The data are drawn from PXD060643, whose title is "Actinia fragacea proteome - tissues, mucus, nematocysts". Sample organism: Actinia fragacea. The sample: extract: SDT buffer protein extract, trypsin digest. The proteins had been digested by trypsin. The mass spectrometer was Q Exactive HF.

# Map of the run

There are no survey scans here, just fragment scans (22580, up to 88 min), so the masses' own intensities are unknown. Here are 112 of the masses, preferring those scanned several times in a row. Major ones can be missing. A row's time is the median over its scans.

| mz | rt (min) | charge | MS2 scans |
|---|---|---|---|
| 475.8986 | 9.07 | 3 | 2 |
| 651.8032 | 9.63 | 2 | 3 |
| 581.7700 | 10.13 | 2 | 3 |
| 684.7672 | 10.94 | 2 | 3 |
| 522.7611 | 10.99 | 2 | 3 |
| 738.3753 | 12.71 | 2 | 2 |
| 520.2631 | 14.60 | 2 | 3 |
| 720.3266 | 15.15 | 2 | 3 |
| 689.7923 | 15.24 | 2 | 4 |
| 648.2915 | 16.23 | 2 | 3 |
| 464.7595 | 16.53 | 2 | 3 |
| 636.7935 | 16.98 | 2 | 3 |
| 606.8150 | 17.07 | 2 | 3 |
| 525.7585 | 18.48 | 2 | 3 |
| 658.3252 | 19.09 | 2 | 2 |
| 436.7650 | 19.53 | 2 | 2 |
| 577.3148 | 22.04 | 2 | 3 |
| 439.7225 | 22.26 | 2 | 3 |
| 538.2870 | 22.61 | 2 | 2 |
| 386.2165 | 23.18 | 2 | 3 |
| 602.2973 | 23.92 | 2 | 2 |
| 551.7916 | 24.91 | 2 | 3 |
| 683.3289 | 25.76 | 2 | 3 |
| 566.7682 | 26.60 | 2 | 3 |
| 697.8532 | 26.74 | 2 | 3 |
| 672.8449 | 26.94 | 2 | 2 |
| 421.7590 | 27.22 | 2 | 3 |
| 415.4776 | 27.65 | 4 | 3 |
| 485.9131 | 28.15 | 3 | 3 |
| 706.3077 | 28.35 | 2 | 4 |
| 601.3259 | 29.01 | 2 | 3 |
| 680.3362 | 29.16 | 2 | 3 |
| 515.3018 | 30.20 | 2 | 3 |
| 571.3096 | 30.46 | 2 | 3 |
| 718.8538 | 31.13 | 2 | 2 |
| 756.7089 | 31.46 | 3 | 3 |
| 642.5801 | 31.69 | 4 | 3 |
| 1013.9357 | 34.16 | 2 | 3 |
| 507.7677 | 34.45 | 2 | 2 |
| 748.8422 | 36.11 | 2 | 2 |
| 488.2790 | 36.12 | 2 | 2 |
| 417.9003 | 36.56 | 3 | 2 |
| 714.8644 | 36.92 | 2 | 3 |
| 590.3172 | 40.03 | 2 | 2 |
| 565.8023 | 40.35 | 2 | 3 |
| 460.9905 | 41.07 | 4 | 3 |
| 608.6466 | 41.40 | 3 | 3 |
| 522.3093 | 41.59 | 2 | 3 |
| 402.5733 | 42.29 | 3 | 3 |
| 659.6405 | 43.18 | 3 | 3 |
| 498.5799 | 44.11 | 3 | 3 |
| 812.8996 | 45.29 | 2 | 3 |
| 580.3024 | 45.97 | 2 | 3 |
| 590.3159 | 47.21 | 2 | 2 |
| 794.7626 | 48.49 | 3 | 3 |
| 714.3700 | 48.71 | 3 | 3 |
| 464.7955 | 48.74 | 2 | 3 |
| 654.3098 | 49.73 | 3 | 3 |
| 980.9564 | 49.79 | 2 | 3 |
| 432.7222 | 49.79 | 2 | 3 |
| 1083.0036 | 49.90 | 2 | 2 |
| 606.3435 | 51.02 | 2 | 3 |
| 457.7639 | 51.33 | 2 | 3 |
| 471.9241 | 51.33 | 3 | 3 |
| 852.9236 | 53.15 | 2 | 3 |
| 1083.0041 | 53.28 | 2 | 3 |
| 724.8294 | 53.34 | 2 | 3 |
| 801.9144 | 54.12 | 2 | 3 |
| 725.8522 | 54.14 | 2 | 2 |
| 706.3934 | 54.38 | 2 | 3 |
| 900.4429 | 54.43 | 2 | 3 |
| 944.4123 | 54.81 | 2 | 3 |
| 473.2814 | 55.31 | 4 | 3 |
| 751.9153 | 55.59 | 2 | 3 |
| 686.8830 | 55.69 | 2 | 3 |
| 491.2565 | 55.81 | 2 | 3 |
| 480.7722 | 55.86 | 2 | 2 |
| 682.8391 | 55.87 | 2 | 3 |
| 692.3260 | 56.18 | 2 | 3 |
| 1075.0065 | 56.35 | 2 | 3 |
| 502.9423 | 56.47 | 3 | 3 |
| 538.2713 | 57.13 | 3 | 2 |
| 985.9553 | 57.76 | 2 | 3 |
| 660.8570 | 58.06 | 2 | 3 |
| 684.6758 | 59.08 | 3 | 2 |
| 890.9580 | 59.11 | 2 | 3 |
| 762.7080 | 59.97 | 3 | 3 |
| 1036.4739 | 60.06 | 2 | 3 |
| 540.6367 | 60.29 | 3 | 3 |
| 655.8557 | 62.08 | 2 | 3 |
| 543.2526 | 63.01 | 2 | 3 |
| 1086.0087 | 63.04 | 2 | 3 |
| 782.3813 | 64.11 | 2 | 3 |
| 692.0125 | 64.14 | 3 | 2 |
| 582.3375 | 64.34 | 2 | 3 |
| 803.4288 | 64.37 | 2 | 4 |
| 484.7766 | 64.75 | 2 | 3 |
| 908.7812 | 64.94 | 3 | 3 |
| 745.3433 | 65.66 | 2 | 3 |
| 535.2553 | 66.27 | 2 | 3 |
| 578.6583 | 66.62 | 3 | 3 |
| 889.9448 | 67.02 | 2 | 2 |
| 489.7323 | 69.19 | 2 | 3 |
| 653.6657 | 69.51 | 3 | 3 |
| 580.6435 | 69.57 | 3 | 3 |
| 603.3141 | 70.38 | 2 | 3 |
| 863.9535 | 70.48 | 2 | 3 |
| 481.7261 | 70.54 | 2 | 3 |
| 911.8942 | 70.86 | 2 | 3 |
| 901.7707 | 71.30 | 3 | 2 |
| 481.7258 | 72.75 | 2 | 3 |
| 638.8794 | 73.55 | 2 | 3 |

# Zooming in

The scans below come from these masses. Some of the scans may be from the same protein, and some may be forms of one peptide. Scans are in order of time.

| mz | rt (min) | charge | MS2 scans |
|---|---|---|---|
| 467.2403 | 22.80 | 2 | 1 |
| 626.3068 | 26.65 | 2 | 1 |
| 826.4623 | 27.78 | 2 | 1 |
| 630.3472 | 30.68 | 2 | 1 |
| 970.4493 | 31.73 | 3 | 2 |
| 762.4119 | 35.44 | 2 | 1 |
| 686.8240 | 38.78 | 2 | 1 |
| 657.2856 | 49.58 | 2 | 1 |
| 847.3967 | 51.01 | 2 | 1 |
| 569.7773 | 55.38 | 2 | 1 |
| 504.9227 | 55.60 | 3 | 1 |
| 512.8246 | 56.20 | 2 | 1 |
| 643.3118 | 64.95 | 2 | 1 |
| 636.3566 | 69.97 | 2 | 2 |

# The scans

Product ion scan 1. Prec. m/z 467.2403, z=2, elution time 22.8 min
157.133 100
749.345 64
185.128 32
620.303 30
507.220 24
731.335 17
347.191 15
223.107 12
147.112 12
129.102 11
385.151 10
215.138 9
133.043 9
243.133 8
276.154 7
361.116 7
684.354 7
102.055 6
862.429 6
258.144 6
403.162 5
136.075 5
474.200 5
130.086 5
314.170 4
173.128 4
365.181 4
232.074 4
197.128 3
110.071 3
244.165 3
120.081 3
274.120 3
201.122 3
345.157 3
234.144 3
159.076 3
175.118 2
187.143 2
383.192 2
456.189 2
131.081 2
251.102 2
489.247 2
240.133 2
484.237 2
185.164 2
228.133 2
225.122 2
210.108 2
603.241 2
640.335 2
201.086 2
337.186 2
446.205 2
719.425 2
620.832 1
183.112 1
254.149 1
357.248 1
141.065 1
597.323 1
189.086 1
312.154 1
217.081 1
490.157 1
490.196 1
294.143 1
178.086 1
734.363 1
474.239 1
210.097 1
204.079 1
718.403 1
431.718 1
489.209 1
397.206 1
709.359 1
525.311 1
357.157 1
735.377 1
Ions assigned:
147.112  y1 +K
276.154  y2 +E
347.191  y3 +A
507.220  y4 +C[Carbamidomethyl]
620.303  y5 +L
749.345  y6 +E
862.429  y7 +L
431.718  y7^2+
185.128  b2 +AL
314.170  b3 +E
129.102  y1-18
130.086  y1-17
258.144  y2-18
489.209  y4-18
490.196  y4-17
731.335  y6-18
157.133  a2
201.086  internal AE
204.079  internal C[Carbamidomethyl]A-28
215.138  internal LE-28
225.122  internal LE-18
232.074  internal C[Carbamidomethyl]A
243.133  internal LE
274.120  internal LC[Carbamidomethyl]
345.157  internal LC[Carbamidomethyl]A
361.116  internal C[Carbamidomethyl]AE
385.151  internal ELC[Carbamidomethyl]-18
403.162  internal ELC[Carbamidomethyl]
474.200  internal ELC[Carbamidomethyl]A
102.055  imm(E)
133.043  imm(C(cam))
Possible identities:
- ALELC[Carbamidomethyl]AEK (confidence 99%)

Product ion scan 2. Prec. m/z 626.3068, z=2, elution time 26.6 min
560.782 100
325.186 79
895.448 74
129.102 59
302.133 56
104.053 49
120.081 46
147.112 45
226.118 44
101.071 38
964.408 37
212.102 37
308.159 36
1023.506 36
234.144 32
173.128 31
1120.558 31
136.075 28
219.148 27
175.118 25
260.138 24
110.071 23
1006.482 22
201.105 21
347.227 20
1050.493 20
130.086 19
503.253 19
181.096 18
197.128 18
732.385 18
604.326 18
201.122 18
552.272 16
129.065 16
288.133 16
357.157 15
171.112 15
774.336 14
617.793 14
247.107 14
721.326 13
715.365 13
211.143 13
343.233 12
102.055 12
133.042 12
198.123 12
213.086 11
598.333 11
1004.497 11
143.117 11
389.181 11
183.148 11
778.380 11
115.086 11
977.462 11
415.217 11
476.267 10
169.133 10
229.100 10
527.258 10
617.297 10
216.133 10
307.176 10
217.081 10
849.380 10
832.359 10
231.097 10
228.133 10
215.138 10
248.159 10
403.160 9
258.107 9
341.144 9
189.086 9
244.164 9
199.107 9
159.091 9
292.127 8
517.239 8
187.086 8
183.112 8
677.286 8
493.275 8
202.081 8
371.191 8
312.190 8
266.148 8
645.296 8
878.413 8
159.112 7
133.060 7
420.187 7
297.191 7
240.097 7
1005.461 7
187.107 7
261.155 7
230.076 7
Ions assigned:
147.112  y1 +K
234.144  y2 +S
347.227  y3 +L
476.267  y4 +E
604.326  y5 +Q
732.385  y6 +Q
895.448  y7 +Y
1023.506  y8 +Q
1120.558  y9 +P
560.782  y9^2+
229.100  b2 +MP
357.157  b3 +Q
129.102  y1-18
130.086  y1-17
216.133  y2-18
715.365  y6-17
1006.482  y8-17
503.253  y8-18^2+
552.272  y9-17^2+
201.105  a2
617.297  parent-18^2+
617.793  parent-17^2+
371.191  internal QEL
389.181  internal PQY
420.187  internal QYQ
517.239  internal PQYQ
645.296  internal PQYQQ
774.336  internal PQYQQE
101.071  imm(Q)
102.055  imm(E)
104.053  imm(M)
136.075  imm(Y)
Possible identities:
- MPQYQQELSK (confidence 99%)

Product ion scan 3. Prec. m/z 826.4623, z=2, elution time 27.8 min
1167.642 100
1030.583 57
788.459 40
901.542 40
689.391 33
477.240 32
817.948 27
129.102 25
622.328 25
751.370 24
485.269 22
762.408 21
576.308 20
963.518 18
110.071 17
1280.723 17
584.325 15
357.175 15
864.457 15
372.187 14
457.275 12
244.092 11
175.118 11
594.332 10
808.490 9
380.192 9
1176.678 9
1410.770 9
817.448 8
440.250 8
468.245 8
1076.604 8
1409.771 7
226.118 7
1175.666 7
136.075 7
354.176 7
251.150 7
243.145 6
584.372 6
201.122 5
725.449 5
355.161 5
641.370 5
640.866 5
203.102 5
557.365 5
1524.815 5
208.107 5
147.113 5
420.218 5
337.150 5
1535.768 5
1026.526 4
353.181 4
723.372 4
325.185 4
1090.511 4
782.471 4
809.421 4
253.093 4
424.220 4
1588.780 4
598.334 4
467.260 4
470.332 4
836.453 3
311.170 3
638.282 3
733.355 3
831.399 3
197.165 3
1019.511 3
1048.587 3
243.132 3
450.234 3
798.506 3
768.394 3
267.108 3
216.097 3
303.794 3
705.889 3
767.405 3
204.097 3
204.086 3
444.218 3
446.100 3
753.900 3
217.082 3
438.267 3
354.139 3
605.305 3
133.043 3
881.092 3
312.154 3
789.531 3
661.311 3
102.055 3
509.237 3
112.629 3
Ions assigned:
175.118  y1 +R
420.218  y4 +GST
477.240  y5 +G
576.308  y6 +V
689.391  y7 +L
788.459  y8 +V
901.542  y9 +I
1030.583  y10 +E
1167.642  y11 +H
584.325  y11^2+
1280.723  y12 +I
640.866  y12^2+
1409.771  y13 +E
762.408  y14^2+ +N
243.145  b2 +KN
372.187  b3 +E
485.269  b4 +I
622.328  b5 +H
751.370  b6 +E
864.457  b7 +I
963.518  b8 +V
1076.604  b9 +L
1175.666  b10 +V
753.900  y14-17^2+
226.118  b2-17
354.176  b3-18
355.161  b3-17
467.260  b4-18
468.245  b4-17
605.305  b5-17
733.355  b6-18
424.220  b7-17^2+
457.275  a4
594.332  a5
723.372  a6
836.453  a7
817.448  parent-18^2+
817.948  parent-17^2+
216.097  internal NE-28
243.132  internal EI
244.092  internal NE
251.150  internal IH
267.108  internal HE
357.175  internal NEI
380.192  internal EIH
102.055  imm(E)
110.071  imm(H)
641.370  y12^2+ 13C
1176.678  b10 13C
1410.770  y13 13C
Possible identities:
- KNEIHEIVLVGGSTR (confidence 99%)

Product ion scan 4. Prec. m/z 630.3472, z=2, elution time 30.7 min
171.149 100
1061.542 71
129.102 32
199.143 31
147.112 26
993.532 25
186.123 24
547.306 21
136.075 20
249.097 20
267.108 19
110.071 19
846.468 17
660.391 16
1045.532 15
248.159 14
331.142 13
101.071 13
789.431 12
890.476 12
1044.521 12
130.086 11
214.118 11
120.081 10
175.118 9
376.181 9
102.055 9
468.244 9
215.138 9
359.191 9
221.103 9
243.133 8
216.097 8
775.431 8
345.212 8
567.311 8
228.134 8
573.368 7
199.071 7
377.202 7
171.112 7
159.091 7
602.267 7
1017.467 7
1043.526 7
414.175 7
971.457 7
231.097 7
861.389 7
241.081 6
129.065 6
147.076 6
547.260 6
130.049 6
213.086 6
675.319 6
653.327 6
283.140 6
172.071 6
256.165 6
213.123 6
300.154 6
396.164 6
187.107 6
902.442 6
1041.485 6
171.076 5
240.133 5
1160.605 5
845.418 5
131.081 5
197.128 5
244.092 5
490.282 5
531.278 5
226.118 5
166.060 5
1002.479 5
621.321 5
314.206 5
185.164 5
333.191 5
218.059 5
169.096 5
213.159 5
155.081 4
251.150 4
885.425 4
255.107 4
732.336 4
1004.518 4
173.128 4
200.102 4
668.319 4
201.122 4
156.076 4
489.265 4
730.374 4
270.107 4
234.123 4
Ions assigned:
147.112  y1 +K
248.159  y2 +T
377.202  y3 +E
490.282  y4 +I
547.306  y5 +G
660.391  y6 +I
789.431  y7 +E
890.476  y8 +T
1004.518  y9 +N
1061.542  y10 +G
531.278  y10^2+
1160.605  y11 +V
199.143  b2 +VV
256.165  b3 +G
129.102  y1-18
130.086  y1-17
359.191  y3-18
1043.526  y10-18
1044.521  y10-17
171.149  a2
300.154  internal EIG
102.055  imm(E)
1045.532  y10-17 13C
Possible identities:
- VVGNTEIGIETK (confidence 50%)
- VVGNTELGIETK (confidence 50%)
These differ only by I and L, which have the same mass.

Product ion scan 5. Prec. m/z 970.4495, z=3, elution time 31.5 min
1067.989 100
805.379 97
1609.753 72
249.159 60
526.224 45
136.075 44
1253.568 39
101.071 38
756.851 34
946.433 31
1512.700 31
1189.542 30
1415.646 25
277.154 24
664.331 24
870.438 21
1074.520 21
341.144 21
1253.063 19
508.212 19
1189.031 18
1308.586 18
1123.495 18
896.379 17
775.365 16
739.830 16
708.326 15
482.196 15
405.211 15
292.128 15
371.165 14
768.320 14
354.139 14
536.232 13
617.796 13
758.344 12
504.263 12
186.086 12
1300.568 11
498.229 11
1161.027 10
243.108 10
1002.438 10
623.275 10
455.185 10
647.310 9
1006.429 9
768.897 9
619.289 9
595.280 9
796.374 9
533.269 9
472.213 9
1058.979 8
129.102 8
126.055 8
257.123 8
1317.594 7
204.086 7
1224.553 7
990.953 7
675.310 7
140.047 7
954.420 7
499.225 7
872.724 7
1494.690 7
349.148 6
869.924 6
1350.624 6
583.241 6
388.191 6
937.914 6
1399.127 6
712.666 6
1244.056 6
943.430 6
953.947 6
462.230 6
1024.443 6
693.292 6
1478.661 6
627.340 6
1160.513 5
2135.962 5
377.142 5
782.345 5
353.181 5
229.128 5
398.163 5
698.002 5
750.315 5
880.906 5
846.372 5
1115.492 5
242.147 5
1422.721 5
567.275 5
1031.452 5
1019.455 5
Ions assigned:
504.263  y4
619.289  y5 +D
946.433  y8 +PTE
1074.520  y9 +K
1189.542  y10 +D
595.280  y10^2+
1415.646  y12 +PE
708.326  y12^2+
1512.700  y13 +P
756.851  y13^2+
1609.753  y14 +P
805.379  y14^2+
990.953  y19^2+
1019.455  y20^2+ +G
1067.989  y21^2+ +P
1160.513  y23^2+ +GQ
1189.031  y24^2+ +G
1224.553  y25^2+ +A
1253.063  y26^2+ +G
277.154  b2 +LY
405.211  b3 +Q
462.230  b4 +G
533.269  b5 +A
647.310  b7 +GG
775.365  b8 +Q
1115.492  b12
1300.568  b15 +GGA
1494.690  b17 +PP
796.374  y14-18^2+
1058.979  y21-18^2+
1123.495  y22-17^2+
1244.056  y26-18^2+
1308.586  y27-17^2+
388.191  b3-17
758.344  b8-17
249.159  a2
186.086  internal QG
243.108  internal GGQ
257.123  internal QGA
292.128  internal YQ
341.144  internal PGGE
349.148  internal YQG
398.163  internal PGGEG
455.185  internal PGGEGG
536.232  internal PPPED
567.275  internal PPEDK
101.071  imm(Q)
136.075  imm(Y)
1253.568  y26^2+ 13C
Possible identities:
- LYQGAGGQPGGEGGAPPPEDKPTEDKDEL (confidence 99%)

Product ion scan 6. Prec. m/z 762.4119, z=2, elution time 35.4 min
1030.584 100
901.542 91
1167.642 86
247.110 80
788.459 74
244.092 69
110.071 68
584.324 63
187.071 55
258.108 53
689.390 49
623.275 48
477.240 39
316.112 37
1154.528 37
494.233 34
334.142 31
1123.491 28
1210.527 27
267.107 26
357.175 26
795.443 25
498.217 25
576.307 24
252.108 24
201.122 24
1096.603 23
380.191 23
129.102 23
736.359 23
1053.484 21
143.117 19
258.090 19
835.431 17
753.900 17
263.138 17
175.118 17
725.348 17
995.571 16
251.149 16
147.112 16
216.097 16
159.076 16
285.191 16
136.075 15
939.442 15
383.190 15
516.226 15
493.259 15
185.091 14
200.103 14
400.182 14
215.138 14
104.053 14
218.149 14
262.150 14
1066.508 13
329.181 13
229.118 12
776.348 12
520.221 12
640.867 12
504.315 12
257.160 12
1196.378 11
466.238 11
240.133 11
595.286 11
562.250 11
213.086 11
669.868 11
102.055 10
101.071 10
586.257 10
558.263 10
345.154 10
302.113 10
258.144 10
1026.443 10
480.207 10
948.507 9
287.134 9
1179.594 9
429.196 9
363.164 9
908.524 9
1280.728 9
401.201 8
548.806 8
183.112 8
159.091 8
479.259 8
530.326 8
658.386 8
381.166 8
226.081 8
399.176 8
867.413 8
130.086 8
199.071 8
Against scan 3, the neutral mass is about 128.10 Da lighter. Shared peaks include scan 3's y7, y8, y9, y10, y11, y11^2+, y12 and y12^2+. Shifted by that mass: that scan's b3 to 244.092 (b2 here), b4 to 357.175 (b3 here), b5 to 494.233 (b4 here), b6 to 623.275 (b5 here), b7 to 736.359 (b6 here).
Ions assigned:
175.118  y1 +R
477.240  y5
576.307  y6 +V
689.390  y7 +L
788.459  y8 +V
901.542  y9 +I
1030.584  y10 +E
1167.642  y11 +H
584.324  y11^2+
1280.728  y12 +I
640.867  y12^2+
244.092  b2 +NE
357.175  b3 +I
494.233  b4 +H
623.275  b5 +E
736.359  b6 +I
835.431  b7 +V
948.507  b8 +L
226.081  b2-18
216.097  a2
329.181  a3
466.238  a4
753.900  parent-17^2+
251.149  internal IH
267.107  internal HE
380.191  internal EIH
479.259  internal HEIV
102.055  imm(E)
110.071  imm(H)
Possible identities:
- NEIHEIVLVGGSTR (confidence 99%)

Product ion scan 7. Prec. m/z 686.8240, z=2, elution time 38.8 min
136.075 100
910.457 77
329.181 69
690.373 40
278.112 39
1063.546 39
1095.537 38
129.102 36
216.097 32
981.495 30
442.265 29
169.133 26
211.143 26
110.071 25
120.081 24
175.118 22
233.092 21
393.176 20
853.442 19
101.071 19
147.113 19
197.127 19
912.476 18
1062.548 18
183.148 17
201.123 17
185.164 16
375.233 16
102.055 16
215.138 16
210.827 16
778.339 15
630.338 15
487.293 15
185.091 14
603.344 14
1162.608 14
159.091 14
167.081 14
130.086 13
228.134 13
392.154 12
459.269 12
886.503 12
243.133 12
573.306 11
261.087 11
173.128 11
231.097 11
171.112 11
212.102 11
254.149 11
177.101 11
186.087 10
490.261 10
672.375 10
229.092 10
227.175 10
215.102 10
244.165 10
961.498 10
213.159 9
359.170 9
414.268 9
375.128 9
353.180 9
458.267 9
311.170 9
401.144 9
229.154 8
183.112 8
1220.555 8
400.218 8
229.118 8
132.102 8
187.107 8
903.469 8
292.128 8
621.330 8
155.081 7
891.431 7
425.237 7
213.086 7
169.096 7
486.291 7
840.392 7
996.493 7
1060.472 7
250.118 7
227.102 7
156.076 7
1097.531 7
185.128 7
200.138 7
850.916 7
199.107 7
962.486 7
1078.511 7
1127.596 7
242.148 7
Ions assigned:
175.118  y1 +R
375.233  y3 +LS
490.261  y4 +D
603.344  y5 +L
690.373  y6 +S
853.442  y7 +Y
910.457  y8 +G
981.495  y9 +A
1095.537  y10 +N
278.112  b2 +YN
392.154  b3 +N
1078.511  y10-17
261.087  b2-17
375.128  b3-17
250.118  a2
292.128  internal AGY
136.075  imm(Y)
Possible identities:
- YNNAGYSLDLSR (confidence 90%)

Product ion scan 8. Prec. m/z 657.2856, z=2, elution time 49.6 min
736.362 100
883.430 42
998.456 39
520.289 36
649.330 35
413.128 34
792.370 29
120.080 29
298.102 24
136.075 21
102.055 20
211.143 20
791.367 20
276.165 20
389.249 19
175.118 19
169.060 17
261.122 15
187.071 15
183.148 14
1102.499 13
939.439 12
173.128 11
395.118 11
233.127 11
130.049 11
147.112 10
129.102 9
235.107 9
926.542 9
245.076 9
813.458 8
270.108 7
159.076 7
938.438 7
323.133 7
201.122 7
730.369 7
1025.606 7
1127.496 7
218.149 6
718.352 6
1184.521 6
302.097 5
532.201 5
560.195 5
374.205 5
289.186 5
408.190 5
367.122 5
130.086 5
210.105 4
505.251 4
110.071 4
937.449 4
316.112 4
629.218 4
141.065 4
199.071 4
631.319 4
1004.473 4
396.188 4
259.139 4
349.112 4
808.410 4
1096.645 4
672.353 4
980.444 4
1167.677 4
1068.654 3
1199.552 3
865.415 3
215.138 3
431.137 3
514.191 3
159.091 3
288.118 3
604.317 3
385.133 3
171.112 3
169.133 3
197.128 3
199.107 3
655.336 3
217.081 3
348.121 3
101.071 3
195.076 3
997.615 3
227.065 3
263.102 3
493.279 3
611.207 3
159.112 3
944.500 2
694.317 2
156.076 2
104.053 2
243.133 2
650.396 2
Ions assigned:
175.118  y1 +R
276.165  y2 +T
389.249  y3 +L
520.289  y4 +M
649.330  y5 +E
736.362  y6 +S
883.430  y7 +F
998.456  y8 +D
1127.496  y9 +E
1184.521  y10 +G
187.071  b2 +EG
316.112  b3 +E
431.137  b4 +D
259.139  y2-17
631.319  y5-18
718.352  y6-18
865.415  y7-18
980.444  y8-18
169.060  b2-18
298.102  b3-18
413.128  b4-18
560.195  b5-18
102.055  a1
159.076  a2
288.118  a3
197.128  internal LT-18
199.071  internal SE-18
215.138  internal LT
217.081  internal SE
227.065  internal ED-18
235.107  internal FS
245.076  internal ED
263.102  internal DF
302.097  internal GED
348.121  internal SEM
104.053  imm(M)
120.080  imm(F)
Possible identities:
- EGEDFSEMLTR (confidence 99%)

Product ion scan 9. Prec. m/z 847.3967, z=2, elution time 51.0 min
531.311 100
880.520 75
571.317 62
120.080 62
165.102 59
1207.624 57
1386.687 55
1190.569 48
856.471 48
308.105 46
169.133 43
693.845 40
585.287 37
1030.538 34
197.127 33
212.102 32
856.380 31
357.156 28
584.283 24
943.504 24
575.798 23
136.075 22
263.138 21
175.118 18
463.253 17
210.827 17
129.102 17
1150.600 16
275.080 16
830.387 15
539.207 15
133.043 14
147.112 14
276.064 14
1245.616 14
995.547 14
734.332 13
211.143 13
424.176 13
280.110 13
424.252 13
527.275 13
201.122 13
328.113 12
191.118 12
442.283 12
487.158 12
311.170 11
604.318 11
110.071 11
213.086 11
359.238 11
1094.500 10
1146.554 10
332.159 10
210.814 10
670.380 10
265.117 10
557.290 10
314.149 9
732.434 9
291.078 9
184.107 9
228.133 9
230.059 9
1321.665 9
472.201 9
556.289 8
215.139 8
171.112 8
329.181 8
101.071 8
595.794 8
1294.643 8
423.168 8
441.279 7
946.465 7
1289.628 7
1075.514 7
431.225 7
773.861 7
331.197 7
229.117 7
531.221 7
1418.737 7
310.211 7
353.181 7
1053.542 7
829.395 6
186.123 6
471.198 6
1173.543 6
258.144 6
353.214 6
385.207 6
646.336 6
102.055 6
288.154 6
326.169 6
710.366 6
Ions assigned:
175.118  y1 +R
359.238  y3 +IA
571.317  y5 +PD
670.380  y6 +V
880.520  y8 +PL
995.547  y9 +D
1207.624  y11 +PD
604.318  y11^2+
1321.665  y12 +N
276.064  b2 +C[Carbamidomethyl]D
487.158  b4 +PN
133.043  a1
Possible identities:
- C[Carbamidomethyl]DPNPDDPLVPDIAR (confidence 99%)

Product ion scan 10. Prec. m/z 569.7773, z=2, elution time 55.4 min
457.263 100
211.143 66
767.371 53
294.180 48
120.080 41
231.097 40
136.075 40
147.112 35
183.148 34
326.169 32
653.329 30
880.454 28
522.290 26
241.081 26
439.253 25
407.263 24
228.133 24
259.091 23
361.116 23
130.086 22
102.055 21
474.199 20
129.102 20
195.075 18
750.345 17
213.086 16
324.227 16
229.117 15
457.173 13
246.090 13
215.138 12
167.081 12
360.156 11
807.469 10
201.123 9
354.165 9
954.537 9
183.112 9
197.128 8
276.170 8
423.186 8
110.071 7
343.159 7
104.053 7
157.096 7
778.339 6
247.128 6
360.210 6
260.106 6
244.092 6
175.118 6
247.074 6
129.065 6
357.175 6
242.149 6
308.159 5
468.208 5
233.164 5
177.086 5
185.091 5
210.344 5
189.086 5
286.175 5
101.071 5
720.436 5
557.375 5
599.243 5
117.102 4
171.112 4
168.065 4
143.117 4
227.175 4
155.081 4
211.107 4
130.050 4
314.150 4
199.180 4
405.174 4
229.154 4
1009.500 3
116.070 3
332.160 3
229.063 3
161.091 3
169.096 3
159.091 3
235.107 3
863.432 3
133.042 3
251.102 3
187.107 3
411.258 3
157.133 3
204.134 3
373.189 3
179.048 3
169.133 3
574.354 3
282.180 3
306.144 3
Ions assigned:
147.112  y1 +K
294.180  y2 +F
407.263  y3 +L
522.290  y4 +D
653.329  y5 +M
767.371  y6 +N
880.454  y7 +L
1009.500  y8 +E
259.091  b2 +EE
129.102  y1-18
130.086  y1-17
276.170  y2-18
750.345  y6-17
863.432  y7-17
241.081  b2-18
354.165  b3-18
468.208  b4-18
599.243  b5-18
102.055  a1
231.097  a2
357.175  internal ELN
360.156  internal MDL
361.116  internal NMD
474.199  internal LNMD
104.053  imm(M)
120.080  imm(F)
Possible identities:
- EELNMDLFK (confidence 99%)

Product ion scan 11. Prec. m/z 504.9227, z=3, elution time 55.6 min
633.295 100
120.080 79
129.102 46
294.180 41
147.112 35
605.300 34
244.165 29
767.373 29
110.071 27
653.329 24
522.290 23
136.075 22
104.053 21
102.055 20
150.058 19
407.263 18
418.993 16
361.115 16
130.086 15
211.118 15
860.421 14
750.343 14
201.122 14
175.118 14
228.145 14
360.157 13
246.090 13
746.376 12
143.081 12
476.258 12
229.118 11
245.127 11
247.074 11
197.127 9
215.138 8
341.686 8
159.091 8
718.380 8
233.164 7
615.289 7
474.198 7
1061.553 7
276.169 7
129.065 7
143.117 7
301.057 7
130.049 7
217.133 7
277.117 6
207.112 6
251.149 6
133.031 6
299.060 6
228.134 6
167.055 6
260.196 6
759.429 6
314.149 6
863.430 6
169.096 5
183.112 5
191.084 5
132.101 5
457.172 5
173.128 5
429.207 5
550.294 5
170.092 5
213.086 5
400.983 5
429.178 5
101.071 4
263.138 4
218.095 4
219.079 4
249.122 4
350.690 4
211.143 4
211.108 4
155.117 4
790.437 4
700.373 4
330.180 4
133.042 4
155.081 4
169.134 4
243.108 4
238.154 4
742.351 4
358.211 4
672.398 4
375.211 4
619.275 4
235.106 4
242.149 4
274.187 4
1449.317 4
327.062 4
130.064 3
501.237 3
Compared with scan 10, the neutral mass is about 374.21 Da heavier. Recurring here: that scan's y1, y2, y3, y4, y5 and y6. Shifted by that mass: that scan's b2 to 633.295 (b5 here).
Ions assigned:
147.112  y1 +K
294.180  y2 +F
407.263  y3 +L
522.290  y4 +D
653.329  y5 +M
767.373  y6 +N
429.207  y10^3+
228.145  b2 +AR
375.211  b3 +F
633.295  b5 +EE
746.376  b6 +L
860.421  b7 +N
129.102  y1-18
130.086  y1-17
276.169  y2-18
750.343  y6-17
863.430  y7-17
211.118  b2-17
615.289  b5-18
605.300  a5
718.380  a6
201.122  internal DL-28
218.095  internal NM-28
219.079  internal MD-28
228.134  internal LN
229.118  internal DL
246.090  internal NM
247.074  internal MD
249.122  internal FE-28
277.117  internal FE
360.157  internal MDL
361.115  internal NMD
474.198  internal LNMD
102.055  imm(E)
104.053  imm(M)
120.080  imm(F)
Possible identities:
- ARFEELNMDLFK (confidence 99%)

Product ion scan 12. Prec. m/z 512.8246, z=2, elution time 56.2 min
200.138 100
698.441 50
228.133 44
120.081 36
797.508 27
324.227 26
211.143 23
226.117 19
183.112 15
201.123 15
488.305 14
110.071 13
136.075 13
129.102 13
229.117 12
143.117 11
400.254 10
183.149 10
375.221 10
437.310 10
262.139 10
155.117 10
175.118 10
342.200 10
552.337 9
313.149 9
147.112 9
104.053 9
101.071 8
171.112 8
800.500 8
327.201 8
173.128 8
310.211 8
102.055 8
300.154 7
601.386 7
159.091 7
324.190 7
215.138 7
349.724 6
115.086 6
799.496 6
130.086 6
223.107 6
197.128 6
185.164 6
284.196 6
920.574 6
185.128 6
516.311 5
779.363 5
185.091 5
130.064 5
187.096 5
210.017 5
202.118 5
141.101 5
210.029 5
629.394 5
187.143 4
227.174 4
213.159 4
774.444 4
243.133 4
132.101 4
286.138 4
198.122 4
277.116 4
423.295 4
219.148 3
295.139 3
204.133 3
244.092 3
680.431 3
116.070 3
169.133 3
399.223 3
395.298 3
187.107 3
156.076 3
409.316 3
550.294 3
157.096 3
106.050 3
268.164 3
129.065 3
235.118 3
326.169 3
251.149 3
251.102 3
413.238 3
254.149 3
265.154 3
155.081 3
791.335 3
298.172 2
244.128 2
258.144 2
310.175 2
Ions assigned:
147.112  y1 +K
262.139  y2 +D
375.221  y3 +L
488.305  y4 +L
601.386  y5 +L
698.441  y6 +P
349.724  y6^2+
797.508  y7 +V
228.133  b2 +NI
327.201  b3 +V
129.102  y1-18
130.086  y1-17
244.128  y2-18
680.431  y6-18
310.175  b3-17
200.138  a2
310.211  internal IVP
324.227  internal PLL
342.200  internal LLD
423.295  internal IVPL
437.310  internal PLLL
552.337  internal PLLLD
Possible identities:
- NIVPLLLDK (confidence 99%)

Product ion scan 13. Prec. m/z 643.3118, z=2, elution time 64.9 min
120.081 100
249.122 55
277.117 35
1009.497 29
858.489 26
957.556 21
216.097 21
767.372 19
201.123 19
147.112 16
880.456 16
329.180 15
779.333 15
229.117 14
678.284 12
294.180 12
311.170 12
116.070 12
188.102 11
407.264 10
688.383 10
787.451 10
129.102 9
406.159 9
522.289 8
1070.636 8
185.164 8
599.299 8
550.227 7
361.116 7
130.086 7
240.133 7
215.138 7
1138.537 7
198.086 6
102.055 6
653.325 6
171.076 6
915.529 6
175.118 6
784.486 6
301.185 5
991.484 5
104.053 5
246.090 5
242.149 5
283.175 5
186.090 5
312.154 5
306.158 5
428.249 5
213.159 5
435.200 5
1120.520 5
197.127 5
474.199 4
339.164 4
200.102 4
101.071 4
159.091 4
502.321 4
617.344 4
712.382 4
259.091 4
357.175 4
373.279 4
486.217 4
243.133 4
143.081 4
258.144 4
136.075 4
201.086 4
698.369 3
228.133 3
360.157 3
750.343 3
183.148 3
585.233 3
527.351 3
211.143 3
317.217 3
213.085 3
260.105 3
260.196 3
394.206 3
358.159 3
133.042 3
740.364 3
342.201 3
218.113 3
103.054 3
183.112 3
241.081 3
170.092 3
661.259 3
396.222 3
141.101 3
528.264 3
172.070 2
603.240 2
Compared with scan 10, the neutral mass is about 147.07 Da heavier. Shared peaks include that scan's y1, y2, y3, y4, y5, y6, y7 and y8. Shifted by that mass: scan 10's b2 to 406.159 (b3 here).
Ions assigned:
147.112  y1 +K
294.180  y2 +F
407.264  y3 +L
522.289  y4 +D
653.325  y5 +M
767.372  y6 +N
880.456  y7 +L
1009.497  y8 +E
1138.537  y9 +E
277.117  b2 +FE
406.159  b3 +E
129.102  y1-18
130.086  y1-17
750.343  y6-17
991.484  y8-18
1120.520  y9-18
249.122  a2
201.123  internal DL-28
215.138  internal EL-28
228.133  internal LN
229.117  internal DL
241.081  internal EE-18
243.133  internal EL
246.090  internal NM
259.091  internal EE
339.164  internal ELN-18
357.175  internal ELN
360.157  internal MDL
361.116  internal NMD
474.199  internal LNMD
486.217  internal EELN
102.055  imm(E)
104.053  imm(M)
120.081  imm(F)
Possible identities:
- FEELNMDLFK (confidence 99%)

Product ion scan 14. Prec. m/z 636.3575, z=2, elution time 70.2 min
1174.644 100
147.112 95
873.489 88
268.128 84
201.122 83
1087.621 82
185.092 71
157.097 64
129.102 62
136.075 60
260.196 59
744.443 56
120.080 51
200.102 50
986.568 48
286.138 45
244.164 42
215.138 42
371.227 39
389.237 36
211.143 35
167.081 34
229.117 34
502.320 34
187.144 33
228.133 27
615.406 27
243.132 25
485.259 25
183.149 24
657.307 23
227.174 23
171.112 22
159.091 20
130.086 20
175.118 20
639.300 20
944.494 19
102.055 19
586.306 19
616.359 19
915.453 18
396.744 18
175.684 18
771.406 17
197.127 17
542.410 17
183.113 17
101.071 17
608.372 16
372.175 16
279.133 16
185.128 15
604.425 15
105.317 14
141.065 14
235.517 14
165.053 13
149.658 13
Ions assigned:
147.112  y1 +K
260.196  y2 +L
389.237  y3 +E
502.320  y4 +L
615.406  y5 +L
744.443  y6 +E
873.489  y7 +E
986.568  y8 +L
1087.621  y9 +T
1174.644  y10 +S
185.092  b2 +PS
286.138  b3 +T
657.307  b6 +LEE
129.102  y1-18
130.086  y1-17
371.227  y3-18
167.081  b2-18
268.128  b3-18
639.300  b6-18
157.097  a2
187.144  internal TL-28
197.127  internal TL-18
215.138  internal TL
227.174  internal LL
243.132  internal LE
372.175  internal LEE
485.259  internal LEEL
102.055  imm(E)
Possible identities:
- PSTLEELLELK (confidence 99%)

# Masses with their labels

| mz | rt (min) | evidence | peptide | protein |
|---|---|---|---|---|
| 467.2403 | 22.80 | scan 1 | ALELC[Carbamidomethyl]AEK | Tubulin polymerization-promoting protein family member 2-like (A0A6P8I5G1) |
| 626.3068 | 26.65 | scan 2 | MPQYQQELSK | Syntaxin-binding protein 1-like isoform X1 (A0A6P8IPR0) |
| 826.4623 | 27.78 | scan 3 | KNEIHEIVLVGGSTR | Endoplasmic reticulum chaperone BIP (A0A6P8IAZ2) |
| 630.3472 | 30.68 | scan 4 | VVGNTEIGIETK (I or L uncertain) | xanthine dehydrogenase (A0A6P8J3E6) |
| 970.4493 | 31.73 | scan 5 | LYQGAGGQPGGEGGAPPPEDKPTEDKDEL | Endoplasmic reticulum chaperone BIP (A0A6P8IAZ2) |
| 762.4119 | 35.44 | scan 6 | NEIHEIVLVGGSTR | Endoplasmic reticulum chaperone BIP (A0A6P8IAZ2) |
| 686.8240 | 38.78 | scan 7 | YNNAGYSLDLSR | xanthine dehydrogenase (A0A6P8J3E6) |
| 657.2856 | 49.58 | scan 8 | EGEDFSEMLTR | Endoplasmic reticulum chaperone BIP (A0A6P8IAZ2) |
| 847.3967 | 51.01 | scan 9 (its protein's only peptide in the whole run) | C[Carbamidomethyl]DPNPDDPLVPDIAR | E2 ubiquitin-conjugating enzyme (A0A6P8IBK8) (rests on one peptide) |
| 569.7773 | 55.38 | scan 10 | EELNMDLFK | Endoplasmic reticulum chaperone BIP (A0A6P8IAZ2) |
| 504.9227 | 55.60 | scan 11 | ARFEELNMDLFK | Endoplasmic reticulum chaperone BIP (A0A6P8IAZ2) |
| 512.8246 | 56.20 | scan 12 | NIVPLLLDK | Syntaxin-binding protein 1-like isoform X1 (A0A6P8IPR0) |
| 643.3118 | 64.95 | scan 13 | FEELNMDLFK | Endoplasmic reticulum chaperone BIP (A0A6P8IAZ2) |
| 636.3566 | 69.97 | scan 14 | PSTLEELLELK | xanthine dehydrogenase (A0A6P8J3E6) |

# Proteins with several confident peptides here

- Scans 2 and 12: 2 peptides of Syntaxin-binding protein 1-like isoform X1 (LOC116303454, A0A6P8IPR0, Actinia tenebrosa). These scans cover residues 330-339 and 385-393 of its 587 residues.
- Scans 3, 5, 6, 8, 10, 11 and 13: 7 peptides of Endoplasmic reticulum chaperone BIP (LOC116298213, A0A6P8IAZ2, Actinia tenebrosa). These scans cover residues 321-343, 360-374 and 641-669 of its 669 residues.
- Scans 4, 7 and 14: 3 peptides of xanthine dehydrogenase (LOC116308284, A0A6P8J3E6, Actinia tenebrosa). These scans cover residues 242-252, 261-272 and 873-884 of its 1336 residues.